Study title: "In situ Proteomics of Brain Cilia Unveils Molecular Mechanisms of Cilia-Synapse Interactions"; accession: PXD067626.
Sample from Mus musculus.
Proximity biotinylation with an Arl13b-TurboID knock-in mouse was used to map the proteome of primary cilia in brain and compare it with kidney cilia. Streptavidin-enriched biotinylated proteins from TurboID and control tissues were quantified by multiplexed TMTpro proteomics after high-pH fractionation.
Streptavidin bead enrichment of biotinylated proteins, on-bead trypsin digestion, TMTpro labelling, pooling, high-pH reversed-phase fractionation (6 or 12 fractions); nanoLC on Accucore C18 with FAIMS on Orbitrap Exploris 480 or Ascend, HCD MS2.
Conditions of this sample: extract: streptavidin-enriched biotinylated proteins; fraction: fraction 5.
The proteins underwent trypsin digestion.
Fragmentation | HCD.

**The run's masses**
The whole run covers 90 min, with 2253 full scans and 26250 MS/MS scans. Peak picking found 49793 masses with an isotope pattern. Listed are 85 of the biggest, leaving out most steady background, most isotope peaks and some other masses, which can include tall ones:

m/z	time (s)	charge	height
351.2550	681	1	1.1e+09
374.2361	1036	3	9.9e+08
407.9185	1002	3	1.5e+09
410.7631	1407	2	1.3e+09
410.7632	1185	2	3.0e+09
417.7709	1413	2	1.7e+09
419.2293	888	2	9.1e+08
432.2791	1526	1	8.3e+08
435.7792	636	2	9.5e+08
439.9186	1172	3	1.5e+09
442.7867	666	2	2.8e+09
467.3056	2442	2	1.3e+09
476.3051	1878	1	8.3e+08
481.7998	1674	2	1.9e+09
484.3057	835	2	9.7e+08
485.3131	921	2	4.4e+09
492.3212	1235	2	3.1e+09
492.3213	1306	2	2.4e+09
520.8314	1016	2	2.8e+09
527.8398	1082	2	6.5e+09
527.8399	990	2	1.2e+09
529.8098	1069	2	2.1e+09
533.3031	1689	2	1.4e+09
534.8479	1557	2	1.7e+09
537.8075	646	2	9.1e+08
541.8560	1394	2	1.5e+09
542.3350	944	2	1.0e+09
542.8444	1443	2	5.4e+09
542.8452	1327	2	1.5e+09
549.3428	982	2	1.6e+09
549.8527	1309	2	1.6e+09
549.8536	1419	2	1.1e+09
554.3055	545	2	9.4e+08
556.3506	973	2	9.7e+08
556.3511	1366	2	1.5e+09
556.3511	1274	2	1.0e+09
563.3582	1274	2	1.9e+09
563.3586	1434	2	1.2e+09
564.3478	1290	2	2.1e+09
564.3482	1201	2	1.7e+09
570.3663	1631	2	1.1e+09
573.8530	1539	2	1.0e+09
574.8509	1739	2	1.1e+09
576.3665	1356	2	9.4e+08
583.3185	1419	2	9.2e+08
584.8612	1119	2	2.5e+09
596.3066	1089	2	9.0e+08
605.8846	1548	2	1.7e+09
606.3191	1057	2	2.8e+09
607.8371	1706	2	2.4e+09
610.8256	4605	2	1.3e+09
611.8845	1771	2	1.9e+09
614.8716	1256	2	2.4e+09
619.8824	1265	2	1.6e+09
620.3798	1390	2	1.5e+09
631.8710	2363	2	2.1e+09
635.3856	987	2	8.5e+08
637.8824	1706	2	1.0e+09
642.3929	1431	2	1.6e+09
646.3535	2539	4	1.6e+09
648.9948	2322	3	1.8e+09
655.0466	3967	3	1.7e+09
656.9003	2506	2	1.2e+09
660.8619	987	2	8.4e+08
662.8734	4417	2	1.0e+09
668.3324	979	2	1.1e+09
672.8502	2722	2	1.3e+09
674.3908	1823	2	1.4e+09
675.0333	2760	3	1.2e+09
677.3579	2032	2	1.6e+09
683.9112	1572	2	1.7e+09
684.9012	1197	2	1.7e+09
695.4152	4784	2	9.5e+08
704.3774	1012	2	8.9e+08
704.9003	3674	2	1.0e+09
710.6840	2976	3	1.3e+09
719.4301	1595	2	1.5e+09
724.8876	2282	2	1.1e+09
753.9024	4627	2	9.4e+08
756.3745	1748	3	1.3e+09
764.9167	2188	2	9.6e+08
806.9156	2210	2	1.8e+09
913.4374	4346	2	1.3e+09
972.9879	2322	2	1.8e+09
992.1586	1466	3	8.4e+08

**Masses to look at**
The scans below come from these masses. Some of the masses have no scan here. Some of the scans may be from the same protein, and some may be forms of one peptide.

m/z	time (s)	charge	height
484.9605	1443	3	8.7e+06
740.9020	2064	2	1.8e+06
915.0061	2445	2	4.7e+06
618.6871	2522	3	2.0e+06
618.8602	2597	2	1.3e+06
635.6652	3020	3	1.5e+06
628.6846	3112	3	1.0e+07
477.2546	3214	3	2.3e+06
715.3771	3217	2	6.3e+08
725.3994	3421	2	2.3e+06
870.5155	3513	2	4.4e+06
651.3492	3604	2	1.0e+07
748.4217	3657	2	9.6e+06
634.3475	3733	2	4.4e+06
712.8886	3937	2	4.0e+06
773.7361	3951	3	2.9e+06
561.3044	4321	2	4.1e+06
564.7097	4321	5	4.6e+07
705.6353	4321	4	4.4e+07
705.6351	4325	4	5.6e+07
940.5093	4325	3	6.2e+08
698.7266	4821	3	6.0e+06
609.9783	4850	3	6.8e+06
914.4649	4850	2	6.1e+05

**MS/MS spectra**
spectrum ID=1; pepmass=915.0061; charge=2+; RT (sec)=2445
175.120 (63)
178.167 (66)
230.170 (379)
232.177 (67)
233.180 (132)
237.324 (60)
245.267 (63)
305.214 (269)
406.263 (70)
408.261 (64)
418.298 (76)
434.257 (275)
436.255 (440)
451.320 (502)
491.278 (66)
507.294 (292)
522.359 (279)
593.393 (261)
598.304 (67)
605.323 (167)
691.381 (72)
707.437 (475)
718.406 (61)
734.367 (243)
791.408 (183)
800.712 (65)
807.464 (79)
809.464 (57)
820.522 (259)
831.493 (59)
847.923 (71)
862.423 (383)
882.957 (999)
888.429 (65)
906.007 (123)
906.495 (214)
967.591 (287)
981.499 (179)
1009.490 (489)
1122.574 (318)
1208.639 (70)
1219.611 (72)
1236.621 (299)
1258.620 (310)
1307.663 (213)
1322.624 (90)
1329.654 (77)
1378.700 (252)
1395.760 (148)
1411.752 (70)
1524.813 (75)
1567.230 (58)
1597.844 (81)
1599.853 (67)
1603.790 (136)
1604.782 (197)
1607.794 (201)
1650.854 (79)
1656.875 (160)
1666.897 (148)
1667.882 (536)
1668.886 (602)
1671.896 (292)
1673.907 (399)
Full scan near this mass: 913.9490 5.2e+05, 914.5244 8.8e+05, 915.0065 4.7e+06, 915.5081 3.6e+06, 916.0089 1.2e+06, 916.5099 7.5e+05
Matched peaks: 451.320 -> y1, 522.359 -> y2, 593.393 -> y3, 707.437 -> y4, 820.522 -> y5, 967.591 -> y6, 1395.760 -> y10, 434.257 -> b1, 491.278 -> b2, 605.323 -> b3, 734.367 -> b4, 862.423 -> b5, 1009.490 -> b6, 1122.574 -> b7, 1236.621 -> b8, 1307.663 -> b9, 1378.700 -> b10, 406.263 -> a1, 981.499 -> a6, 906.007 -> parent-18(2+), 906.495 -> parent-17(2+), 305.214 -> tag ion
Likeliest peptide: (tmtpro)-EGNEQFINAAK(tmtpro) [0.99]
From: Trypsin (P00761, Sus scrofa), a common contaminant

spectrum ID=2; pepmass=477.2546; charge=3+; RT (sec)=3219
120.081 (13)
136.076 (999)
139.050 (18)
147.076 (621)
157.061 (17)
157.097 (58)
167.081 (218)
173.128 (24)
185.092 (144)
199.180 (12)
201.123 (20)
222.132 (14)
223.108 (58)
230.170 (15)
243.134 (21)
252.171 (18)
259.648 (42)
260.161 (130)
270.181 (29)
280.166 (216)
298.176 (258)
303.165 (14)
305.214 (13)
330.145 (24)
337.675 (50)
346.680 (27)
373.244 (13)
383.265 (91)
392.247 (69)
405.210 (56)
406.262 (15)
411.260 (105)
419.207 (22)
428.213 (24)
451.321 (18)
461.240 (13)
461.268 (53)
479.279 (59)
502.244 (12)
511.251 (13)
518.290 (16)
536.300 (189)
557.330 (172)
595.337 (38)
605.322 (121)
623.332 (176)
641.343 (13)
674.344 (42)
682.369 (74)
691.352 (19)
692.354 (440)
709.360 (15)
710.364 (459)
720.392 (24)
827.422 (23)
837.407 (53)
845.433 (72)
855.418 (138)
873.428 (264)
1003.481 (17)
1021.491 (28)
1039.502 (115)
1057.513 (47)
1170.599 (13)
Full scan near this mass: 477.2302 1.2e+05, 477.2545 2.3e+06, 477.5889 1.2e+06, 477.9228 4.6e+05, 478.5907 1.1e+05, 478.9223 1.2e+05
Matched peaks: 147.076 -> y1, 260.161 -> y2, 373.244 -> y3, 557.330 -> y5, 720.392 -> y6, 392.247 -> b1, 479.279 -> b2, 536.300 -> b3, 623.332 -> b4, 710.364 -> b5, 873.428 -> b6, 1057.513 -> b8, 1170.599 -> b9, 243.134 -> y2-17, 1021.491 -> y10-17, 461.268 -> b2-18, 518.290 -> b3-18, 605.322 -> b4-18, 692.354 -> b5-18, 855.418 -> b6-18, 1039.502 -> b8-18, 595.337 -> a4, 682.369 -> a5, 845.433 -> a6, 157.097 -> int. PS-28, 167.081 -> int. PS-18, 173.128 -> int. SL-28, 185.092 -> int. PS, 201.123 -> int. SL, 280.166 -> int. PSL-18, 298.176 -> int. PSL, 411.260 -> int. PSLL, 461.240 -> int. YPSL, 136.076 -> imm Y, 305.214 -> tag ion
Likeliest peptide: (tmtpro)-SSGSSYPSLLQ [0.99]
From: Trypsin (P00761, Sus scrofa), a common contaminant

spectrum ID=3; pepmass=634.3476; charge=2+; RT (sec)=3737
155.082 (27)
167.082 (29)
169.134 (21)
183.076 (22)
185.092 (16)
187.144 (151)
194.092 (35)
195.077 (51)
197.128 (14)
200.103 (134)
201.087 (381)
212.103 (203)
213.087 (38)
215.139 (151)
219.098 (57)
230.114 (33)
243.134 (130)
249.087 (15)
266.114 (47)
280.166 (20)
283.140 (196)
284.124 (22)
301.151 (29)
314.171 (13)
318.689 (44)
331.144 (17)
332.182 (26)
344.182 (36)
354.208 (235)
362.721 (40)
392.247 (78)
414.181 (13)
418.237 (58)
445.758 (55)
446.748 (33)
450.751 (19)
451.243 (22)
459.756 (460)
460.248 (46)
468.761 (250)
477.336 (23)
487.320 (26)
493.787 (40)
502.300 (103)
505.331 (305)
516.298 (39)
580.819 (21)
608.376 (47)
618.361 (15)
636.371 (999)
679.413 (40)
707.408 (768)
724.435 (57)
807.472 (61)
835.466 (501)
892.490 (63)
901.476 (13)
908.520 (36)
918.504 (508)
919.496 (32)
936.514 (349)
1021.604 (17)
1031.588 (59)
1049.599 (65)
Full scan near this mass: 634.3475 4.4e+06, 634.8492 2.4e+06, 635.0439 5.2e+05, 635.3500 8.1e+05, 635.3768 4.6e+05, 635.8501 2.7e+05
Matched peaks: 219.098 -> y2, 332.182 -> y3, 392.247 -> b1, 505.331 -> b2, 636.371 -> b3, 707.408 -> b4, 835.466 -> b5, 936.514 -> b6, 1049.599 -> b7, 201.087 -> y2-18, 314.171 -> y3-18, 487.320 -> b2-18, 618.361 -> b3-18, 918.504 -> b6-18, 919.496 -> b6-17, 1031.588 -> b7-18, 477.336 -> a2, 608.376 -> a3, 679.413 -> a4, 807.472 -> a5, 908.520 -> a6, 1021.604 -> a7, 187.144 -> int. TL-28, 197.128 -> int. TL-18, 200.103 -> int. AQ, 212.103 -> int. QT-18, 215.139 -> int. TL, 230.114 -> int. QT, 243.134 -> int. LE, 283.140 -> int. AQT-18, 301.151 -> int. AQT, 331.144 -> int. MAQ, 344.182 -> int. TLE
Likeliest peptide: (tmtpro)-SLMAQTLEA [0.99]
From: Small ribosomal subunit protein uS7m (Mrps7, Q80X85)

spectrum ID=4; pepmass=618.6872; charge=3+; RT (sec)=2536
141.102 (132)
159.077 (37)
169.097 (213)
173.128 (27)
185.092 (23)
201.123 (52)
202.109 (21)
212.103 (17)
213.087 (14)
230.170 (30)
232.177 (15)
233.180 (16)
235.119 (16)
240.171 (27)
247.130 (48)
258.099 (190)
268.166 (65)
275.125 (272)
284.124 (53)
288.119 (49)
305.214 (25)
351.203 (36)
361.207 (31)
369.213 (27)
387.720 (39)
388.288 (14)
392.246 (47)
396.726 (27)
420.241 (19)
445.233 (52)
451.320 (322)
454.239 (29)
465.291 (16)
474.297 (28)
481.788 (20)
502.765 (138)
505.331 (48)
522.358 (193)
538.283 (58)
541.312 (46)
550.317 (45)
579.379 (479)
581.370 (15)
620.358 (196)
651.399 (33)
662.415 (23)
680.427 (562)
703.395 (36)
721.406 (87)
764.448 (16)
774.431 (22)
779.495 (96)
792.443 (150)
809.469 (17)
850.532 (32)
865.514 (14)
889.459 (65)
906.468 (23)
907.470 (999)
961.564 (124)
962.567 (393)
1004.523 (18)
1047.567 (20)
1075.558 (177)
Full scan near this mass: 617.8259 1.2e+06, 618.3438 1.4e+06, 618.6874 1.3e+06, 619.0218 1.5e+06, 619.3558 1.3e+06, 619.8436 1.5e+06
Matched peaks: 451.320 -> y1, 522.358 -> y2, 579.379 -> y3, 680.427 -> y4, 779.495 -> y5, 850.532 -> y6, 474.297 -> y7(2+), 392.246 -> b1, 505.331 -> b2, 620.358 -> b3, 721.406 -> b4, 792.443 -> b5, 907.470 -> b6, 1004.523 -> b7, 1075.558 -> b8, 662.415 -> y4-18, 465.291 -> y7-18(2+), 703.395 -> b4-18, 774.431 -> b5-18, 889.459 -> b6-18, 764.448 -> a5, 1047.567 -> a8, 141.102 -> int. PA-28, 159.077 -> int. TG, 169.097 -> int. PA, 173.128 -> int. VT-28, 185.092 -> int. DP-28, 201.123 -> int. VT, 213.087 -> int. DP, 268.166 -> int. PAV, 284.124 -> int. ADP, 288.119 -> int. DTA, 369.213 -> int. PAVT, 305.214 -> tag ion
Likeliest peptide: (tmtpro)-SLDTADPAVTGAK(tmtpro) [0.99]
From: Ras-related protein Rab-3A (Rab3a, P63011)

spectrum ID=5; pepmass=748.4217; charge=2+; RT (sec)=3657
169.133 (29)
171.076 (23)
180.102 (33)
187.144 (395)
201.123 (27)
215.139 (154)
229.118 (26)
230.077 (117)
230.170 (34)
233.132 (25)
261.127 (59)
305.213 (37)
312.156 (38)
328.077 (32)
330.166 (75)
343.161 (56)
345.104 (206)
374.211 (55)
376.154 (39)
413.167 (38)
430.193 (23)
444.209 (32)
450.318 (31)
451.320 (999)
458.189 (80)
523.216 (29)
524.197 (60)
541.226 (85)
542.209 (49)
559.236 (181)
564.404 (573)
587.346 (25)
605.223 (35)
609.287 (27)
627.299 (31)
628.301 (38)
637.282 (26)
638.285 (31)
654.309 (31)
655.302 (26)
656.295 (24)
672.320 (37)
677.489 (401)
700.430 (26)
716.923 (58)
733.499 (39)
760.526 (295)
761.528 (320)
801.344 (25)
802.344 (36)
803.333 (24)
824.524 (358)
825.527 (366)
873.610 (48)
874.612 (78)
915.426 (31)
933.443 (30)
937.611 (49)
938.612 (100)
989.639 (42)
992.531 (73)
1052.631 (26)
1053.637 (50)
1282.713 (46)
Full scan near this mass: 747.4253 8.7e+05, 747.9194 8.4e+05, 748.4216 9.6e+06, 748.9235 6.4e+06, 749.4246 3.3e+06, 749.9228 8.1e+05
Matched peaks: 451.320 -> y1, 564.404 -> y2, 677.489 -> y3, 824.524 -> y4, 937.611 -> y5, 1052.631 -> y6, 215.139 -> b2, 330.166 -> b3, 444.209 -> b4, 559.236 -> b5, 672.320 -> b6, 760.526 -> y4-64, 873.610 -> y5-64, 312.156 -> b3-18, 541.226 -> b5-18, 542.209 -> b5-17, 654.309 -> b6-18, 801.344 -> b7-18, 187.144 -> a2, 201.123 -> int. LD-28, 229.118 -> int. LD, 230.077 -> int. DN, 233.132 -> int. IM(ox)-28, 261.127 -> int. IM(ox), 343.161 -> int. LDN, 345.104 -> int. DND, 374.211 -> int. IM(ox)L, 376.154 -> int. DIM(ox), 458.189 -> int. LDND, 305.213 -> tag ion, 825.527 -> y4 isotope
Likeliest peptide: TLDNDIM(ox)LIK(tmtpro) [0.99]
From: Trypsin (P00761, Sus scrofa), a common contaminant

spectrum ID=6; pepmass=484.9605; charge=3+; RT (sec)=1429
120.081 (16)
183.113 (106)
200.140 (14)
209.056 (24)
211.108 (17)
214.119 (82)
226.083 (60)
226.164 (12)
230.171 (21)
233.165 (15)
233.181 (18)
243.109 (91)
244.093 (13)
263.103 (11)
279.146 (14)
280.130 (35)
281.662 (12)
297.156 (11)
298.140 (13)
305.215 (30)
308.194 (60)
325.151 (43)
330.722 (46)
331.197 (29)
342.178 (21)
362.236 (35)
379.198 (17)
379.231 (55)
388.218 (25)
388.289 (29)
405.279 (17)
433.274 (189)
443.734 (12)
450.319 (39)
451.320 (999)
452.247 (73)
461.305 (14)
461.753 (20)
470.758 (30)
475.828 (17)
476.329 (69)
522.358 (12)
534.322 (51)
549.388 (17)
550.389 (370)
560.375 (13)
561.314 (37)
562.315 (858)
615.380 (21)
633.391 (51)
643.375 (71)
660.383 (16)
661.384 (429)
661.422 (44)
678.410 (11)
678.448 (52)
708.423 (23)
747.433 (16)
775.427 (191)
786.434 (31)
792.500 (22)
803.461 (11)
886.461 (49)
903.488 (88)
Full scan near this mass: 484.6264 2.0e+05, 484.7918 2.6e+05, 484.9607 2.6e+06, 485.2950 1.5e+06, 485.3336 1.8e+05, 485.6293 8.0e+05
Matched peaks: 451.320 -> y1, 226.164 -> y1(2+), 550.389 -> y2, 678.448 -> y3, 362.236 -> b1, 433.274 -> b2, 562.315 -> b3, 661.384 -> b4, 775.427 -> b5, 903.488 -> b6, 661.422 -> y3-17, 643.375 -> b4-18, 886.461 -> b6-17, 405.279 -> a2, 534.322 -> a3, 633.391 -> a4, 747.433 -> a5, 214.119 -> int. VN, 243.109 -> int. NQ, 342.178 -> int. VNQ, 305.215 -> tag ion
Likeliest peptide: (tmtpro)-GAEVNQVK(tmtpro) [0.99]
From: Unconventional myosin-Ib (Myo1b, P46735)

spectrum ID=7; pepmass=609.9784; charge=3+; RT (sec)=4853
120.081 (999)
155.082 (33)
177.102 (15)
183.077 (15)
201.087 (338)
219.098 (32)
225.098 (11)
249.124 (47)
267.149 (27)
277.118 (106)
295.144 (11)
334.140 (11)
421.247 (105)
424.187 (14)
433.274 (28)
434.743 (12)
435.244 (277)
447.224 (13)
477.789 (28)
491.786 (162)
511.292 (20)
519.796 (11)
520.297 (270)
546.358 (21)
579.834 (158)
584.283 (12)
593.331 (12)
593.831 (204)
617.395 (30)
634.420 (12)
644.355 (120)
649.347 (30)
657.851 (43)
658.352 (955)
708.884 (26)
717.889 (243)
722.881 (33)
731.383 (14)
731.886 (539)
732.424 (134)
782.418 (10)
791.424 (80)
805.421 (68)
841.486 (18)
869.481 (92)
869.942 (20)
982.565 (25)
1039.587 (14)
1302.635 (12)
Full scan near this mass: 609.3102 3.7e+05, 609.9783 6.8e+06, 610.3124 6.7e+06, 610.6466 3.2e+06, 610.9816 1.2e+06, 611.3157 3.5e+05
Matched peaks: 219.098 -> y2, 433.274 -> b1, 546.358 -> b2, 617.395 -> b3, 732.424 -> b4, 869.481 -> b5, 435.244 -> b5(2+), 982.565 -> b6, 491.786 -> b6(2+), 1039.587 -> b7, 520.297 -> b7(2+), 593.831 -> b8(2+), 658.352 -> b9(2+), 731.886 -> b10(2+), 805.421 -> b11(2+), 869.942 -> b12(2+), 201.087 -> y2-18, 511.292 -> b7-18(2+), 649.347 -> b9-18(2+), 722.881 -> b10-18(2+), 841.486 -> a5, 249.124 -> int. FE-28, 267.149 -> int. FF-28, 277.118 -> int. FE, 295.144 -> int. FF, 334.140 -> int. GFE, 424.187 -> int. FEF, 447.224 -> int. LGFE, 120.081 -> imm F
Likeliest peptide: (tmtpro)-QLADHLGFEFFEA [0.99]
From: Ras-related protein Rab-3A (Rab3a, P63011)

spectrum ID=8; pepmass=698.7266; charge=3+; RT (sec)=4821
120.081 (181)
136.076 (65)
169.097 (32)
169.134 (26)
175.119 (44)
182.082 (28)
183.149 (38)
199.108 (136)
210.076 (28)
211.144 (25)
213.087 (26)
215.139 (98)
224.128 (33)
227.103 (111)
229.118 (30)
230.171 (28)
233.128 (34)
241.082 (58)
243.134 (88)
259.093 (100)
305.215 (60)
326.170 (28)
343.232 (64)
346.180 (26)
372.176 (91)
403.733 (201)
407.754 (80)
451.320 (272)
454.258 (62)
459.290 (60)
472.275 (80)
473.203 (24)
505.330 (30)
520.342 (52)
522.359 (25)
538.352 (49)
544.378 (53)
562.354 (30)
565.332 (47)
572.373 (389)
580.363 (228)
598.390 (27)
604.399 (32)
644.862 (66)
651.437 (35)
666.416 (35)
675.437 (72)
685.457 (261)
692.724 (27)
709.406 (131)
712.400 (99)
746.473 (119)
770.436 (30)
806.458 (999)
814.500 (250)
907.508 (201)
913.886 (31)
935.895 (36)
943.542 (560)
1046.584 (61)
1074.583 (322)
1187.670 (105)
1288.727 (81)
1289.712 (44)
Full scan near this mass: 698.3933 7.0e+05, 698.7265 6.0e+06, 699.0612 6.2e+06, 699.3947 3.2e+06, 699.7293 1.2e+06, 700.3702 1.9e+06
Matched peaks: 451.320 -> y1, 580.363 -> y2, 709.406 -> y3, 806.458 -> y4, 403.733 -> y4(2+), 907.508 -> y5, 454.258 -> y5(2+), 459.290 -> b2, 572.373 -> b3, 685.457 -> b4, 814.500 -> b5, 943.542 -> b6, 1074.583 -> b7, 1187.670 -> b8, 562.354 -> y2-18, 544.378 -> a3, 1046.584 -> a7, 692.724 -> parent-18(3+), 199.108 -> int. TP, 215.139 -> int. LT, 227.103 -> int. PE, 241.082 -> int. EE-18, 243.134 -> int. LE, 259.093 -> int. EE, 346.180 -> int. MLT, 372.176 -> int. LEE, 305.215 -> tag ion
Likeliest peptide: (tmtpro)-PGILEEMLTPEEK(tmtpro) [0.99]
From: Intermembrane lipid transfer protein VPS13A (Vps13a, Q5H8C4)

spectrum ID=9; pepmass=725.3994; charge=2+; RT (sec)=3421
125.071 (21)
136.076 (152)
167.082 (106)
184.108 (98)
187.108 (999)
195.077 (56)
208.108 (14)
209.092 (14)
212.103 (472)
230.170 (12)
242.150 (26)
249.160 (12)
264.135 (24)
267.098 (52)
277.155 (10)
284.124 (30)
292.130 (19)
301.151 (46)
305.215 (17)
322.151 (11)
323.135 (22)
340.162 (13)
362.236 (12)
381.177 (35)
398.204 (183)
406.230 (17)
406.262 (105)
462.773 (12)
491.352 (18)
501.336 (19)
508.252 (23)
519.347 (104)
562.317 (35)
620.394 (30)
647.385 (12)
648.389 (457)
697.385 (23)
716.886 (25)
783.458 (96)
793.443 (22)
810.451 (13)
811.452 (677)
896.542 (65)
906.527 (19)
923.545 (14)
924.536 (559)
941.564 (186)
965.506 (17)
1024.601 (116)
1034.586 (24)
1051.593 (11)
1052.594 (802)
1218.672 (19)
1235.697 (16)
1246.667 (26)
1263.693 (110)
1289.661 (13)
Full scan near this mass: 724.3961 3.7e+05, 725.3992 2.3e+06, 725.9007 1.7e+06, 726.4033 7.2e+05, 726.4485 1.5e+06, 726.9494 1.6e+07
Matched peaks: 187.108 -> y2, 301.151 -> y3, 398.204 -> y4, 406.262 -> b1, 519.347 -> b2, 648.389 -> b3, 811.452 -> b4, 924.536 -> b5, 1052.594 -> b6, 1263.693 -> b8, 284.124 -> y3-17, 381.177 -> y4-17, 501.336 -> b2-18, 793.443 -> b4-18, 906.527 -> b5-18, 1034.586 -> b6-18, 1246.667 -> b8-17, 491.352 -> a2, 620.394 -> a3, 783.458 -> a4, 896.542 -> a5, 1024.601 -> a6, 1235.697 -> a8, 716.886 -> parent-17(2+), 184.108 -> int. PN-28, 212.103 -> int. PN, 242.150 -> int. LQ, 249.160 -> int. YL-28, 277.155 -> int. YL, 340.162 -> int. QPN, 136.076 -> imm Y, 305.215 -> tag ion
Likeliest peptide: (tmtpro)-TIEYLQPNPA [0.99]
From: Endophilin-A1 (Sh3gl2, Q62420) (or a close relative)

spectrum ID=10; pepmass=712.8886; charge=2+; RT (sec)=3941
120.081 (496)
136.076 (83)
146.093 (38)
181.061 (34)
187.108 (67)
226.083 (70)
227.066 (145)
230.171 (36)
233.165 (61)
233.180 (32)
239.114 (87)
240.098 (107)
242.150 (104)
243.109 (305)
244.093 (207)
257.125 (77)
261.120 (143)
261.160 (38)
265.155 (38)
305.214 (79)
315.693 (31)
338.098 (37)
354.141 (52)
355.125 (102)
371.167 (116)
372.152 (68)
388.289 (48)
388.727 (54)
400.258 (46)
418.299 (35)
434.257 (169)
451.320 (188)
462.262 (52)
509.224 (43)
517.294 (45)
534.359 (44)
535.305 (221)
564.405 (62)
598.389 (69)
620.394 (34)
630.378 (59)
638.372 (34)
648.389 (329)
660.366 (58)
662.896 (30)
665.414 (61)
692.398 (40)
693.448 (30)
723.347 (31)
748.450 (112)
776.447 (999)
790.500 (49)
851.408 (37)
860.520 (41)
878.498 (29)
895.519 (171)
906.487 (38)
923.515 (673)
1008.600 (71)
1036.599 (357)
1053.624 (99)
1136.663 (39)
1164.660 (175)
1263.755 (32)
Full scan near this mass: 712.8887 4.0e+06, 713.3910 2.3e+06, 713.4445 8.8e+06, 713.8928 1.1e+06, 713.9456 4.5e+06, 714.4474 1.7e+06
Matched peaks: 261.120 -> y2, 434.257 -> b1, 535.305 -> b2, 648.389 -> b3, 776.447 -> b4, 923.515 -> b5, 1036.599 -> b6, 1164.660 -> b7, 243.109 -> y2-18, 244.093 -> y2-17, 371.167 -> y3-18, 372.152 -> y3-17, 517.294 -> b2-18, 630.378 -> b3-18, 906.487 -> b5-17, 620.394 -> a3, 748.450 -> a4, 895.519 -> a5, 1008.600 -> a6, 1136.663 -> a7, 233.165 -> int. FL-28, 242.150 -> int. LQ, 257.125 -> int. QQ, 261.160 -> int. FL, 120.081 -> imm F, 305.214 -> tag ion
Likeliest peptide: (tmtpro)-ETLQFLQQN [0.99]
From: Gamma-tubulin complex component 2 (Tubgcp2, Q921G8)

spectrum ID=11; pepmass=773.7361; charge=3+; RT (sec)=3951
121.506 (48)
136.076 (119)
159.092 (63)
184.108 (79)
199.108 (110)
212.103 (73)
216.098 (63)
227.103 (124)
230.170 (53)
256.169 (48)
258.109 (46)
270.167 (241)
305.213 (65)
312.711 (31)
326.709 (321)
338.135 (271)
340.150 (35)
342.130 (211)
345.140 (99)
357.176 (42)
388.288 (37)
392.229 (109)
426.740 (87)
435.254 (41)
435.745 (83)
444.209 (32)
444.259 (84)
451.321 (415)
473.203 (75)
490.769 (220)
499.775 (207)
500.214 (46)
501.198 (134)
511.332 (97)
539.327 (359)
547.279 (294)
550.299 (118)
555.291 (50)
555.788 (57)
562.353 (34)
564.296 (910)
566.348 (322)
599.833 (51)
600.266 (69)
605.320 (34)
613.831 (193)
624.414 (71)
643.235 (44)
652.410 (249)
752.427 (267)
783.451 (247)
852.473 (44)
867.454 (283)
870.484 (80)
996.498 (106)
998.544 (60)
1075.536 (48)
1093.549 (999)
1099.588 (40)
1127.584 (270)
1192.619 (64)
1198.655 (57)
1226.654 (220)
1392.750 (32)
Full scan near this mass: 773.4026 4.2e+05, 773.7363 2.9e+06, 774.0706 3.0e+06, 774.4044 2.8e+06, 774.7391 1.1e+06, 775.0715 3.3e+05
Matched peaks: 451.321 -> y1, 566.348 -> y2, 752.427 -> y3, 867.454 -> y4, 996.498 -> y5, 1093.549 -> y6, 547.279 -> y6(2+), 1192.619 -> y7, 539.327 -> b2, 270.167 -> b2(2+), 652.410 -> b3, 326.709 -> b3(2+), 783.451 -> b4, 392.229 -> b4(2+), 870.484 -> b5, 435.745 -> b5(2+), 998.544 -> b6, 499.775 -> b6(2+), 1127.584 -> b7, 564.296 -> b7(2+), 1226.654 -> b8, 613.831 -> b8(2+), 1075.536 -> y6-18, 852.473 -> b5-18, 426.740 -> b5-18(2+), 490.769 -> b6-18(2+), 555.291 -> b7-18(2+), 555.788 -> b7-17(2+), 605.320 -> b8-17(2+), 511.332 -> a2, 624.414 -> a3, 1099.588 -> a7, 1198.655 -> a8, 199.108 -> int. PE-28, 216.098 -> int. SQ, 227.103 -> int. PE, 258.109 -> int. QE, 342.130 -> int. PED, 345.140 -> int. SQE, 357.176 -> int. QEV, 444.209 -> int. SQEV, 643.235 -> int. PEDWD, 159.092 -> imm W, 305.213 -> tag ion
Likeliest peptide: (tmtpro)-PHLMSQEVPEDWDK(tmtpro) [0.99]
From: Protein disulfide-isomerase (P4hb, P09103)

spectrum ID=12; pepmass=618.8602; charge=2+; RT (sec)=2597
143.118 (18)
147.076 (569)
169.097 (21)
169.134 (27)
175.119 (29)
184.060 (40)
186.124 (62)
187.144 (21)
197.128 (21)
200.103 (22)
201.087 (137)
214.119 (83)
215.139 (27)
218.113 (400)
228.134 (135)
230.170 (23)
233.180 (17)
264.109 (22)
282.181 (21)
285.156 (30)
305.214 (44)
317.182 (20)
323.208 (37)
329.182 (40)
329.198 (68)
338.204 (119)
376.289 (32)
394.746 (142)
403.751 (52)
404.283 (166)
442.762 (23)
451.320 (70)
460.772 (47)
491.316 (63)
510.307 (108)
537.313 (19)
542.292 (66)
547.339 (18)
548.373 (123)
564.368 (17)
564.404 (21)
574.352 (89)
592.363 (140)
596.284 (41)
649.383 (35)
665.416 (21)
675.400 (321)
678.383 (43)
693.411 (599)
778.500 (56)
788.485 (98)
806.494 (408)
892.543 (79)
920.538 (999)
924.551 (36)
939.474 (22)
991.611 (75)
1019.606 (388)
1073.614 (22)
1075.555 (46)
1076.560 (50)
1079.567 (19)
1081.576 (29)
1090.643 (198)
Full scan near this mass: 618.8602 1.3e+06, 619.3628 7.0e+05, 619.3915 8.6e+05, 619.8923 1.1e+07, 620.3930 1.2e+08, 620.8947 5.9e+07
Matched peaks: 147.076 -> y1, 218.113 -> y2, 317.182 -> y3, 404.283 -> b1, 491.316 -> b2, 592.363 -> b3, 693.411 -> b4, 806.494 -> b5, 920.538 -> b6, 1019.606 -> b7, 1090.643 -> b8, 200.103 -> y2-18, 201.087 -> y2-17, 574.352 -> b3-18, 675.400 -> b4-18, 788.485 -> b5-18, 1073.614 -> b8-17, 376.289 -> a1, 564.368 -> a3, 665.416 -> a4, 778.500 -> a5, 892.543 -> a6, 991.611 -> a7, 186.124 -> int. NV-28, 187.144 -> int. TL-28, 197.128 -> int. TL-18, 214.119 -> int. NV, 215.139 -> int. TL, 228.134 -> int. LN, 285.156 -> int. NVA, 329.182 -> int. TLN, 305.214 -> tag ion
Likeliest peptide: (tmtpro)-VSTTLNVAQ [0.99]
From: Unconventional myosin-Ib (Myo1b, P46735)

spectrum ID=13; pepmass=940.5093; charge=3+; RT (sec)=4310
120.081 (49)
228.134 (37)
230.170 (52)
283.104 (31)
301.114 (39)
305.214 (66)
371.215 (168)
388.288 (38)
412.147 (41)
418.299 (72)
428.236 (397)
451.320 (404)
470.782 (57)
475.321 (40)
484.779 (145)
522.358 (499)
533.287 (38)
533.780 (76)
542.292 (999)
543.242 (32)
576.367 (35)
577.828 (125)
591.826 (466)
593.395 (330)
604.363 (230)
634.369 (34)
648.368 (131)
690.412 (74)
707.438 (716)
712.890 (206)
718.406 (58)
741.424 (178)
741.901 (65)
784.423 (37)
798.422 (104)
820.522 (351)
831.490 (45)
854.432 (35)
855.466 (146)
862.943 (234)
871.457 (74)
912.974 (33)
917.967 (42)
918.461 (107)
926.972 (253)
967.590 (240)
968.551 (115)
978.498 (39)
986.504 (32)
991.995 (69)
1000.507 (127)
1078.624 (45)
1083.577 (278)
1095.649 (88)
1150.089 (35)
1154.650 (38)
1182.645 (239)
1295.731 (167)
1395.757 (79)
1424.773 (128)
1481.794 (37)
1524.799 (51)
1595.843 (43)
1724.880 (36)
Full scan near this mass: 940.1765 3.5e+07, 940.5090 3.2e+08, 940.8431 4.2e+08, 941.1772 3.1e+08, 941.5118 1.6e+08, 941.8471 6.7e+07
Relative to scan 1, this peptide measures about 990.51 Da heavier. Recurring here: that scan's y1, y2, y3, y4, y5, y6 and y10. Moved by the same mass: scan 1's b1 to 1424.773 (b10 here), b2 to 1481.794 (b11 here), b3 to 1595.843 (b12 here), b4 to 1724.880 (b13 here).
Matched peaks: 451.320 -> y1, 522.358 -> y2, 593.395 -> y3, 707.438 -> y4, 820.522 -> y5, 967.590 -> y6, 1095.649 -> y7, 1395.757 -> y10, 1524.799 -> y11, 418.299 -> b1, 475.321 -> b2, 604.363 -> b3, 741.424 -> b4, 371.215 -> b4(2+), 855.466 -> b5, 428.236 -> b5(2+), 968.551 -> b6, 484.779 -> b6(2+), 1083.577 -> b7, 542.292 -> b7(2+), 1182.645 -> b8, 591.826 -> b8(2+), 1295.731 -> b9, 648.368 -> b9(2+), 1424.773 -> b10, 712.890 -> b10(2+), 1481.794 -> b11, 1595.843 -> b12, 798.422 -> b12(2+), 1724.880 -> b13, 862.943 -> b13(2+), 926.972 -> b14(2+), 1000.507 -> b15(2+), 690.412 -> y4-17, 1078.624 -> y7-17, 533.287 -> b7-18(2+), 533.780 -> b7-17(2+), 854.432 -> b13-17(2+), 917.967 -> b14-18(2+), 918.461 -> b14-17(2+), 991.995 -> b15-17(2+), 576.367 -> a3, 1154.650 -> a8, 228.134 -> int. NI, 283.104 -> int. EGN-18, 301.114 -> int. EGN, 120.081 -> imm F, 305.214 -> tag ion
Likeliest peptide: (tmtpro)-LGEHNIDVLEGNEQFINAAK(tmtpro) [0.99]
From: Trypsin (P00761, Sus scrofa), a common contaminant

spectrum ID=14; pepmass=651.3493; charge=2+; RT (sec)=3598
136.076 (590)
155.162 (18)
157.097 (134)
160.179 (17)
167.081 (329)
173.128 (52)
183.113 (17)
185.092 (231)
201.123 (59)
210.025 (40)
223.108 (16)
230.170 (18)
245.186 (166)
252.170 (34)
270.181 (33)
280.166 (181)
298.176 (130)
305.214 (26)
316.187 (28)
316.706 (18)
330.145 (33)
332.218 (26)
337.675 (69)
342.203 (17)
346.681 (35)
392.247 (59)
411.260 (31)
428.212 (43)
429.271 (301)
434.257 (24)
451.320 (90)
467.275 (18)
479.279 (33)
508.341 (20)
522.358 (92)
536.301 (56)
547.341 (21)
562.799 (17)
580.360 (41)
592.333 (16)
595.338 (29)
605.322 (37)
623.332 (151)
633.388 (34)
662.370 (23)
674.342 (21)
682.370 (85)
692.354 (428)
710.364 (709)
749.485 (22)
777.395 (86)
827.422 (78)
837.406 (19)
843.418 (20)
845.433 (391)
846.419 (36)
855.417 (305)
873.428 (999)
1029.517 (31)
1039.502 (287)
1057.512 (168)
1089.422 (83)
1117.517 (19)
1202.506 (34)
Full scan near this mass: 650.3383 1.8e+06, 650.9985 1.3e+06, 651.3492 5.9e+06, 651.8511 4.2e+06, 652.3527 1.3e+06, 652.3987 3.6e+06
Relative to scan 2, the neutral mass is about 128.06 Da lighter. Recurring here: scan 2's b1, b2, b3, b4, b5, b6 and b8. Moved by the same mass: scan 2's y3 to 245.186 (y2 here), y5 to 429.271 (y4 here), y6 to 592.333 (y5 here).
Matched peaks: 245.186 -> y2, 332.218 -> y3, 429.271 -> y4, 592.333 -> y5, 392.247 -> b1, 479.279 -> b2, 536.301 -> b3, 623.332 -> b4, 710.364 -> b5, 873.428 -> b6, 1057.512 -> b8, 411.260 -> y4-18, 605.322 -> b4-18, 692.354 -> b5-18, 855.417 -> b6-18, 1039.502 -> b8-18, 595.338 -> a4, 682.370 -> a5, 845.433 -> a6, 1029.517 -> a8, 157.097 -> int. PS-28, 167.081 -> int. PS-18, 173.128 -> int. SL-28, 183.113 -> int. SL-18, 185.092 -> int. PS, 201.123 -> int. SL, 280.166 -> int. PSL-18, 298.176 -> int. PSL, 136.076 -> imm Y, 305.214 -> tag ion
Likeliest peptide: (tmtpro)-SSGSSYPSLL [0.99]
From: Trypsin (P00761, Sus scrofa), a common contaminant

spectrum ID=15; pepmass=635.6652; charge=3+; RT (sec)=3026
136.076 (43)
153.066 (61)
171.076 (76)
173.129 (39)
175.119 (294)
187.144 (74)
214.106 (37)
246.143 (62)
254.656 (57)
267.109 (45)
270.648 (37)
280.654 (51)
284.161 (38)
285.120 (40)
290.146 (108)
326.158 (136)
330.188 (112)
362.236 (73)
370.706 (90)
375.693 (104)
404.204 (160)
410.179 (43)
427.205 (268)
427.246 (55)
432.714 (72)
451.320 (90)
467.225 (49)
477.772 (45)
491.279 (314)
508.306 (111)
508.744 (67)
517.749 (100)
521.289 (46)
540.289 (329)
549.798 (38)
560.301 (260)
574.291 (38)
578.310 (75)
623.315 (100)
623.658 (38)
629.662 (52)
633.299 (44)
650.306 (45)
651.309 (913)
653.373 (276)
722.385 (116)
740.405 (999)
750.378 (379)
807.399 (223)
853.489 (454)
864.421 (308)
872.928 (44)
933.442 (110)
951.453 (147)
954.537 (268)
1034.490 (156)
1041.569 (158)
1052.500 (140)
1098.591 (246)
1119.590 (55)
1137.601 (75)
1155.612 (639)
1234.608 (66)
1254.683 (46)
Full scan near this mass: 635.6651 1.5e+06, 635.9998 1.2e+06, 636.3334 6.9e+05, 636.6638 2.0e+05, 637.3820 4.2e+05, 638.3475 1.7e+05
Matched peaks: 175.119 -> y1, 290.146 -> y2, 427.205 -> y3, 214.106 -> y3(2+), 540.289 -> y4, 270.648 -> y4(2+), 653.373 -> y5, 740.405 -> y6, 370.706 -> y6(2+), 853.489 -> y7, 427.246 -> y7(2+), 954.537 -> y8, 477.772 -> y8(2+), 1041.569 -> y9, 521.289 -> y9(2+), 1098.591 -> y10, 549.798 -> y10(2+), 1155.612 -> y11, 578.310 -> y11(2+), 1254.683 -> y12, 362.236 -> b1, 491.279 -> b2, 651.309 -> b3, 750.378 -> b4, 807.399 -> b5, 864.421 -> b6, 951.453 -> b7, 1052.500 -> b8, 410.179 -> y3-17, 1137.601 -> y11-18, 633.299 -> b3-18, 933.442 -> b7-18, 1034.490 -> b8-18, 1234.608 -> b10-18, 623.315 -> a3, 722.385 -> a4, 629.662 -> parent-18(3+)
Likeliest peptide: (tmtpro)-GEC(cam)VGGSTLSLLHDR [0.99]
From: Gamma-tubulin complex component 2 (Tubgcp2, Q921G8)

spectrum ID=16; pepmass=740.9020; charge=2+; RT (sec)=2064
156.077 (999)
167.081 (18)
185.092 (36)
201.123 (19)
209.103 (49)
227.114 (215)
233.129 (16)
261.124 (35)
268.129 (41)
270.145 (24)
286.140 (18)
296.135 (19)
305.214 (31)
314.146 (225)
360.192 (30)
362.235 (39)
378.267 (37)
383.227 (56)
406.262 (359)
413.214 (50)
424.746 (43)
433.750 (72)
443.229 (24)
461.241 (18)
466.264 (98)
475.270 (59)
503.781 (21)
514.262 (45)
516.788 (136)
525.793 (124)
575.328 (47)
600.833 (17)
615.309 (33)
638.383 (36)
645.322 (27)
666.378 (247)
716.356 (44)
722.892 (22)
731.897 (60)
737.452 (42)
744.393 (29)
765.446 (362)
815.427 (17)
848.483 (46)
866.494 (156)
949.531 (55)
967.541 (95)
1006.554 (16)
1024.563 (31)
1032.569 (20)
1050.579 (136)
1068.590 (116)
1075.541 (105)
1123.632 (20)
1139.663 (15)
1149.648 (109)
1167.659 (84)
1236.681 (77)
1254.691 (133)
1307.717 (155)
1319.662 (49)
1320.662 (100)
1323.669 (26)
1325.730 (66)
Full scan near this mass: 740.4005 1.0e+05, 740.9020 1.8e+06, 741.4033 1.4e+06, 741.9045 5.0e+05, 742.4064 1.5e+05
Matched peaks: 156.077 -> y1, 227.114 -> y2, 314.146 -> y3, 413.214 -> y4, 514.262 -> y5, 615.309 -> y6, 716.356 -> y7, 815.427 -> y8, 1075.541 -> y10, 406.262 -> b1, 666.378 -> b3, 765.446 -> b4, 866.494 -> b5, 967.541 -> b6, 1068.590 -> b7, 1167.659 -> b8, 1254.691 -> b9, 1325.730 -> b10, 209.103 -> y2-18, 296.135 -> y3-18, 848.483 -> b5-18, 949.531 -> b6-18, 1050.579 -> b7-18, 1149.648 -> b8-18, 1236.681 -> b9-18, 1307.717 -> b10-18, 378.267 -> a1, 638.383 -> a3, 737.452 -> a4, 1139.663 -> a8, 731.897 -> parent-18(2+), 201.123 -> int. VT, 233.129 -> int. PY-28, 261.124 -> int. PY, 360.192 -> int. PYV, 461.241 -> int. PYVT, 305.214 -> tag ion
Likeliest peptide: (tmtpro)-TPYVTTTVSAH [0.99]
From: Gamma-tubulin complex component 2 (Tubgcp2, Q921G8)

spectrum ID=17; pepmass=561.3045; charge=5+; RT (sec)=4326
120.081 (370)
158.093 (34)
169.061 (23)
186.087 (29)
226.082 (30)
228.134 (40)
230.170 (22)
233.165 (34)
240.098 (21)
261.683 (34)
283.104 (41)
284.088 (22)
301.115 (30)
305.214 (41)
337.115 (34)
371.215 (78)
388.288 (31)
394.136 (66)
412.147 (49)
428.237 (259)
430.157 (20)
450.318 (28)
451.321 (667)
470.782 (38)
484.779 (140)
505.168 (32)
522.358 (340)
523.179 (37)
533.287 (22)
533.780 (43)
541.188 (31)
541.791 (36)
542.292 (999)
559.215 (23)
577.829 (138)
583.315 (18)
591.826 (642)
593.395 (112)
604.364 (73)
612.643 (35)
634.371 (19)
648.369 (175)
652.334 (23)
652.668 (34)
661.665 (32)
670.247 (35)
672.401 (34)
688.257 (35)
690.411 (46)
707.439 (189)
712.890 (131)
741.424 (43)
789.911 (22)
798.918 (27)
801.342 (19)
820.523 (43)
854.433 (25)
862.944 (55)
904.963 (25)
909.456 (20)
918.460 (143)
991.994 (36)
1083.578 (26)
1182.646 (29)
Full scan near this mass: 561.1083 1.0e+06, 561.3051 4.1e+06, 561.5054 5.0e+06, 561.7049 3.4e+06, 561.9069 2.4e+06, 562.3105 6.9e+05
Against scan 13, this peptide measures about 17.02 Da lighter. Shared peaks include that scan's b8(2+), b9(2+), b10(2+), y1, y2, y3, y4 and y5. Shifted by that mass, divided by the ion's charge: scan 13's b12(2+) to 789.911, b13(2+) to 854.433, b14(2+) to 918.460, b15(2+) to 991.994.
Matched peaks: 451.321 -> y1, 522.358 -> y2, 261.683 -> y2(2+), 593.395 -> y3, 707.439 -> y4, 820.523 -> y5, 604.364 -> b3, 741.424 -> b4, 371.215 -> b4(2+), 428.237 -> b5(2+), 484.779 -> b6(2+), 1083.578 -> b7, 542.292 -> b7(2+), 1182.646 -> b8, 591.826 -> b8(2+), 648.369 -> b9(2+), 712.890 -> b10(2+), 789.911 -> b12(2+), 854.433 -> b13(2+), 918.460 -> b14(2+), 991.994 -> b15(2+), 690.411 -> y4-17, 533.287 -> b7-18(2+), 533.780 -> b7-17(2+), 583.315 -> b8-17(2+), 909.456 -> b14-18(2+), 158.093 -> int. NA-28, 186.087 -> int. NA, 228.134 -> int. NI, 284.088 -> int. EGN(-nh3), 412.147 -> int. GN(-nh3)EQ, 120.081 -> imm F, 305.214 -> tag ion
Likeliest peptide: (tmtpro)-LGEHNIDVLEGN(-nh3)EQFINAAK(tmtpro) [0.65] / (tmtpro)-LGEHNIDVLEGNEQ(-nh3)FINAAK(tmtpro) [0.10] / anything else [0.25]
The site of the modification is ambiguous.
From: Trypsin (P00761, Sus scrofa), a common contaminant, if the peptide is right

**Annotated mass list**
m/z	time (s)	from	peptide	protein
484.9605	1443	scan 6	(tmtpro)-GAEVNQVK(tmtpro)	Myo1b
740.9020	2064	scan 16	(tmtpro)-TPYVTTTVSAH	Tubgcp2
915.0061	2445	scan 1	(tmtpro)-EGNEQFINAAK(tmtpro)	Trypsin (P00761) of Sus scrofa, a contaminant
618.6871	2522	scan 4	(tmtpro)-SLDTADPAVTGAK(tmtpro)	Rab3a
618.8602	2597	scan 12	(tmtpro)-VSTTLNVAQ	Myo1b
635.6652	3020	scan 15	(tmtpro)-GEC(cam)VGGSTLSLLHDR	Tubgcp2
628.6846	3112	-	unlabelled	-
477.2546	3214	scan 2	(tmtpro)-SSGSSYPSLLQ	Trypsin (P00761) of Sus scrofa, a contaminant
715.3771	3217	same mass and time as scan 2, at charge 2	(tmtpro)-SSGSSYPSLLQ	Trypsin (P00761) of Sus scrofa, a contaminant
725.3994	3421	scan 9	(tmtpro)-TIEYLQPNPA	Sh3gl2 (or a close relative)
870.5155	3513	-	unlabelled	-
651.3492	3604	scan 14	(tmtpro)-SSGSSYPSLL	Trypsin (P00761) of Sus scrofa, a contaminant
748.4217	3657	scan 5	TLDNDIM(ox)LIK(tmtpro)	Trypsin (P00761) of Sus scrofa, a contaminant
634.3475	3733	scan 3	(tmtpro)-SLMAQTLEA	Mrps7
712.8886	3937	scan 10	(tmtpro)-ETLQFLQQN	Tubgcp2
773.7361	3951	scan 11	(tmtpro)-PHLMSQEVPEDWDK(tmtpro)	P4hb
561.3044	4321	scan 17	(tmtpro)-LGEHNIDVLEGN(-nh3)EQFINAAK(tmtpro) (uncertain)	Trypsin (P00761) of Sus scrofa, a contaminant, if the peptide is right
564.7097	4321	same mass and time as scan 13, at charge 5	(tmtpro)-LGEHNIDVLEGNEQFINAAK(tmtpro)	Trypsin (P00761) of Sus scrofa, a contaminant
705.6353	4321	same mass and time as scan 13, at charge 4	(tmtpro)-LGEHNIDVLEGNEQFINAAK(tmtpro)	Trypsin (P00761) of Sus scrofa, a contaminant
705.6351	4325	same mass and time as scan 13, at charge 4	(tmtpro)-LGEHNIDVLEGNEQFINAAK(tmtpro)	Trypsin (P00761) of Sus scrofa, a contaminant
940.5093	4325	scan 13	(tmtpro)-LGEHNIDVLEGNEQFINAAK(tmtpro)	Trypsin (P00761) of Sus scrofa, a contaminant
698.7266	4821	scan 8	(tmtpro)-PGILEEMLTPEEK(tmtpro)	Vps13a
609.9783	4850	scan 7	(tmtpro)-QLADHLGFEFFEA	Rab3a
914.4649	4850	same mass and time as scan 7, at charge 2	(tmtpro)-QLADHLGFEFFEA	Rab3a

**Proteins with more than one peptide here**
- Scans 1, 2, 5, 13 and 14: 5 peptides of Trypsin (P00761, Sus scrofa), a common contaminant. These scans cover residues 58-77, 88-97 and 134-144 of its 231 residues. Scan 17 may belong here too.
- Scans 4 and 7: 2 peptides of Ras-related protein Rab-3A (Rab3a, P63011). These scans cover residues 152-164 and 190-202 of its 220 residues.
- Scans 6 and 12: 2 peptides of Unconventional myosin-Ib (Myo1b, P46735). These scans cover residues 132-139 and 336-344 of its 1107 residues.
- Scans 10, 15 and 16: 3 peptides of Gamma-tubulin complex component 2 (Tubgcp2, Q921G8). These scans cover residues 37-47, 93-101 and 348-362 of its 905 residues.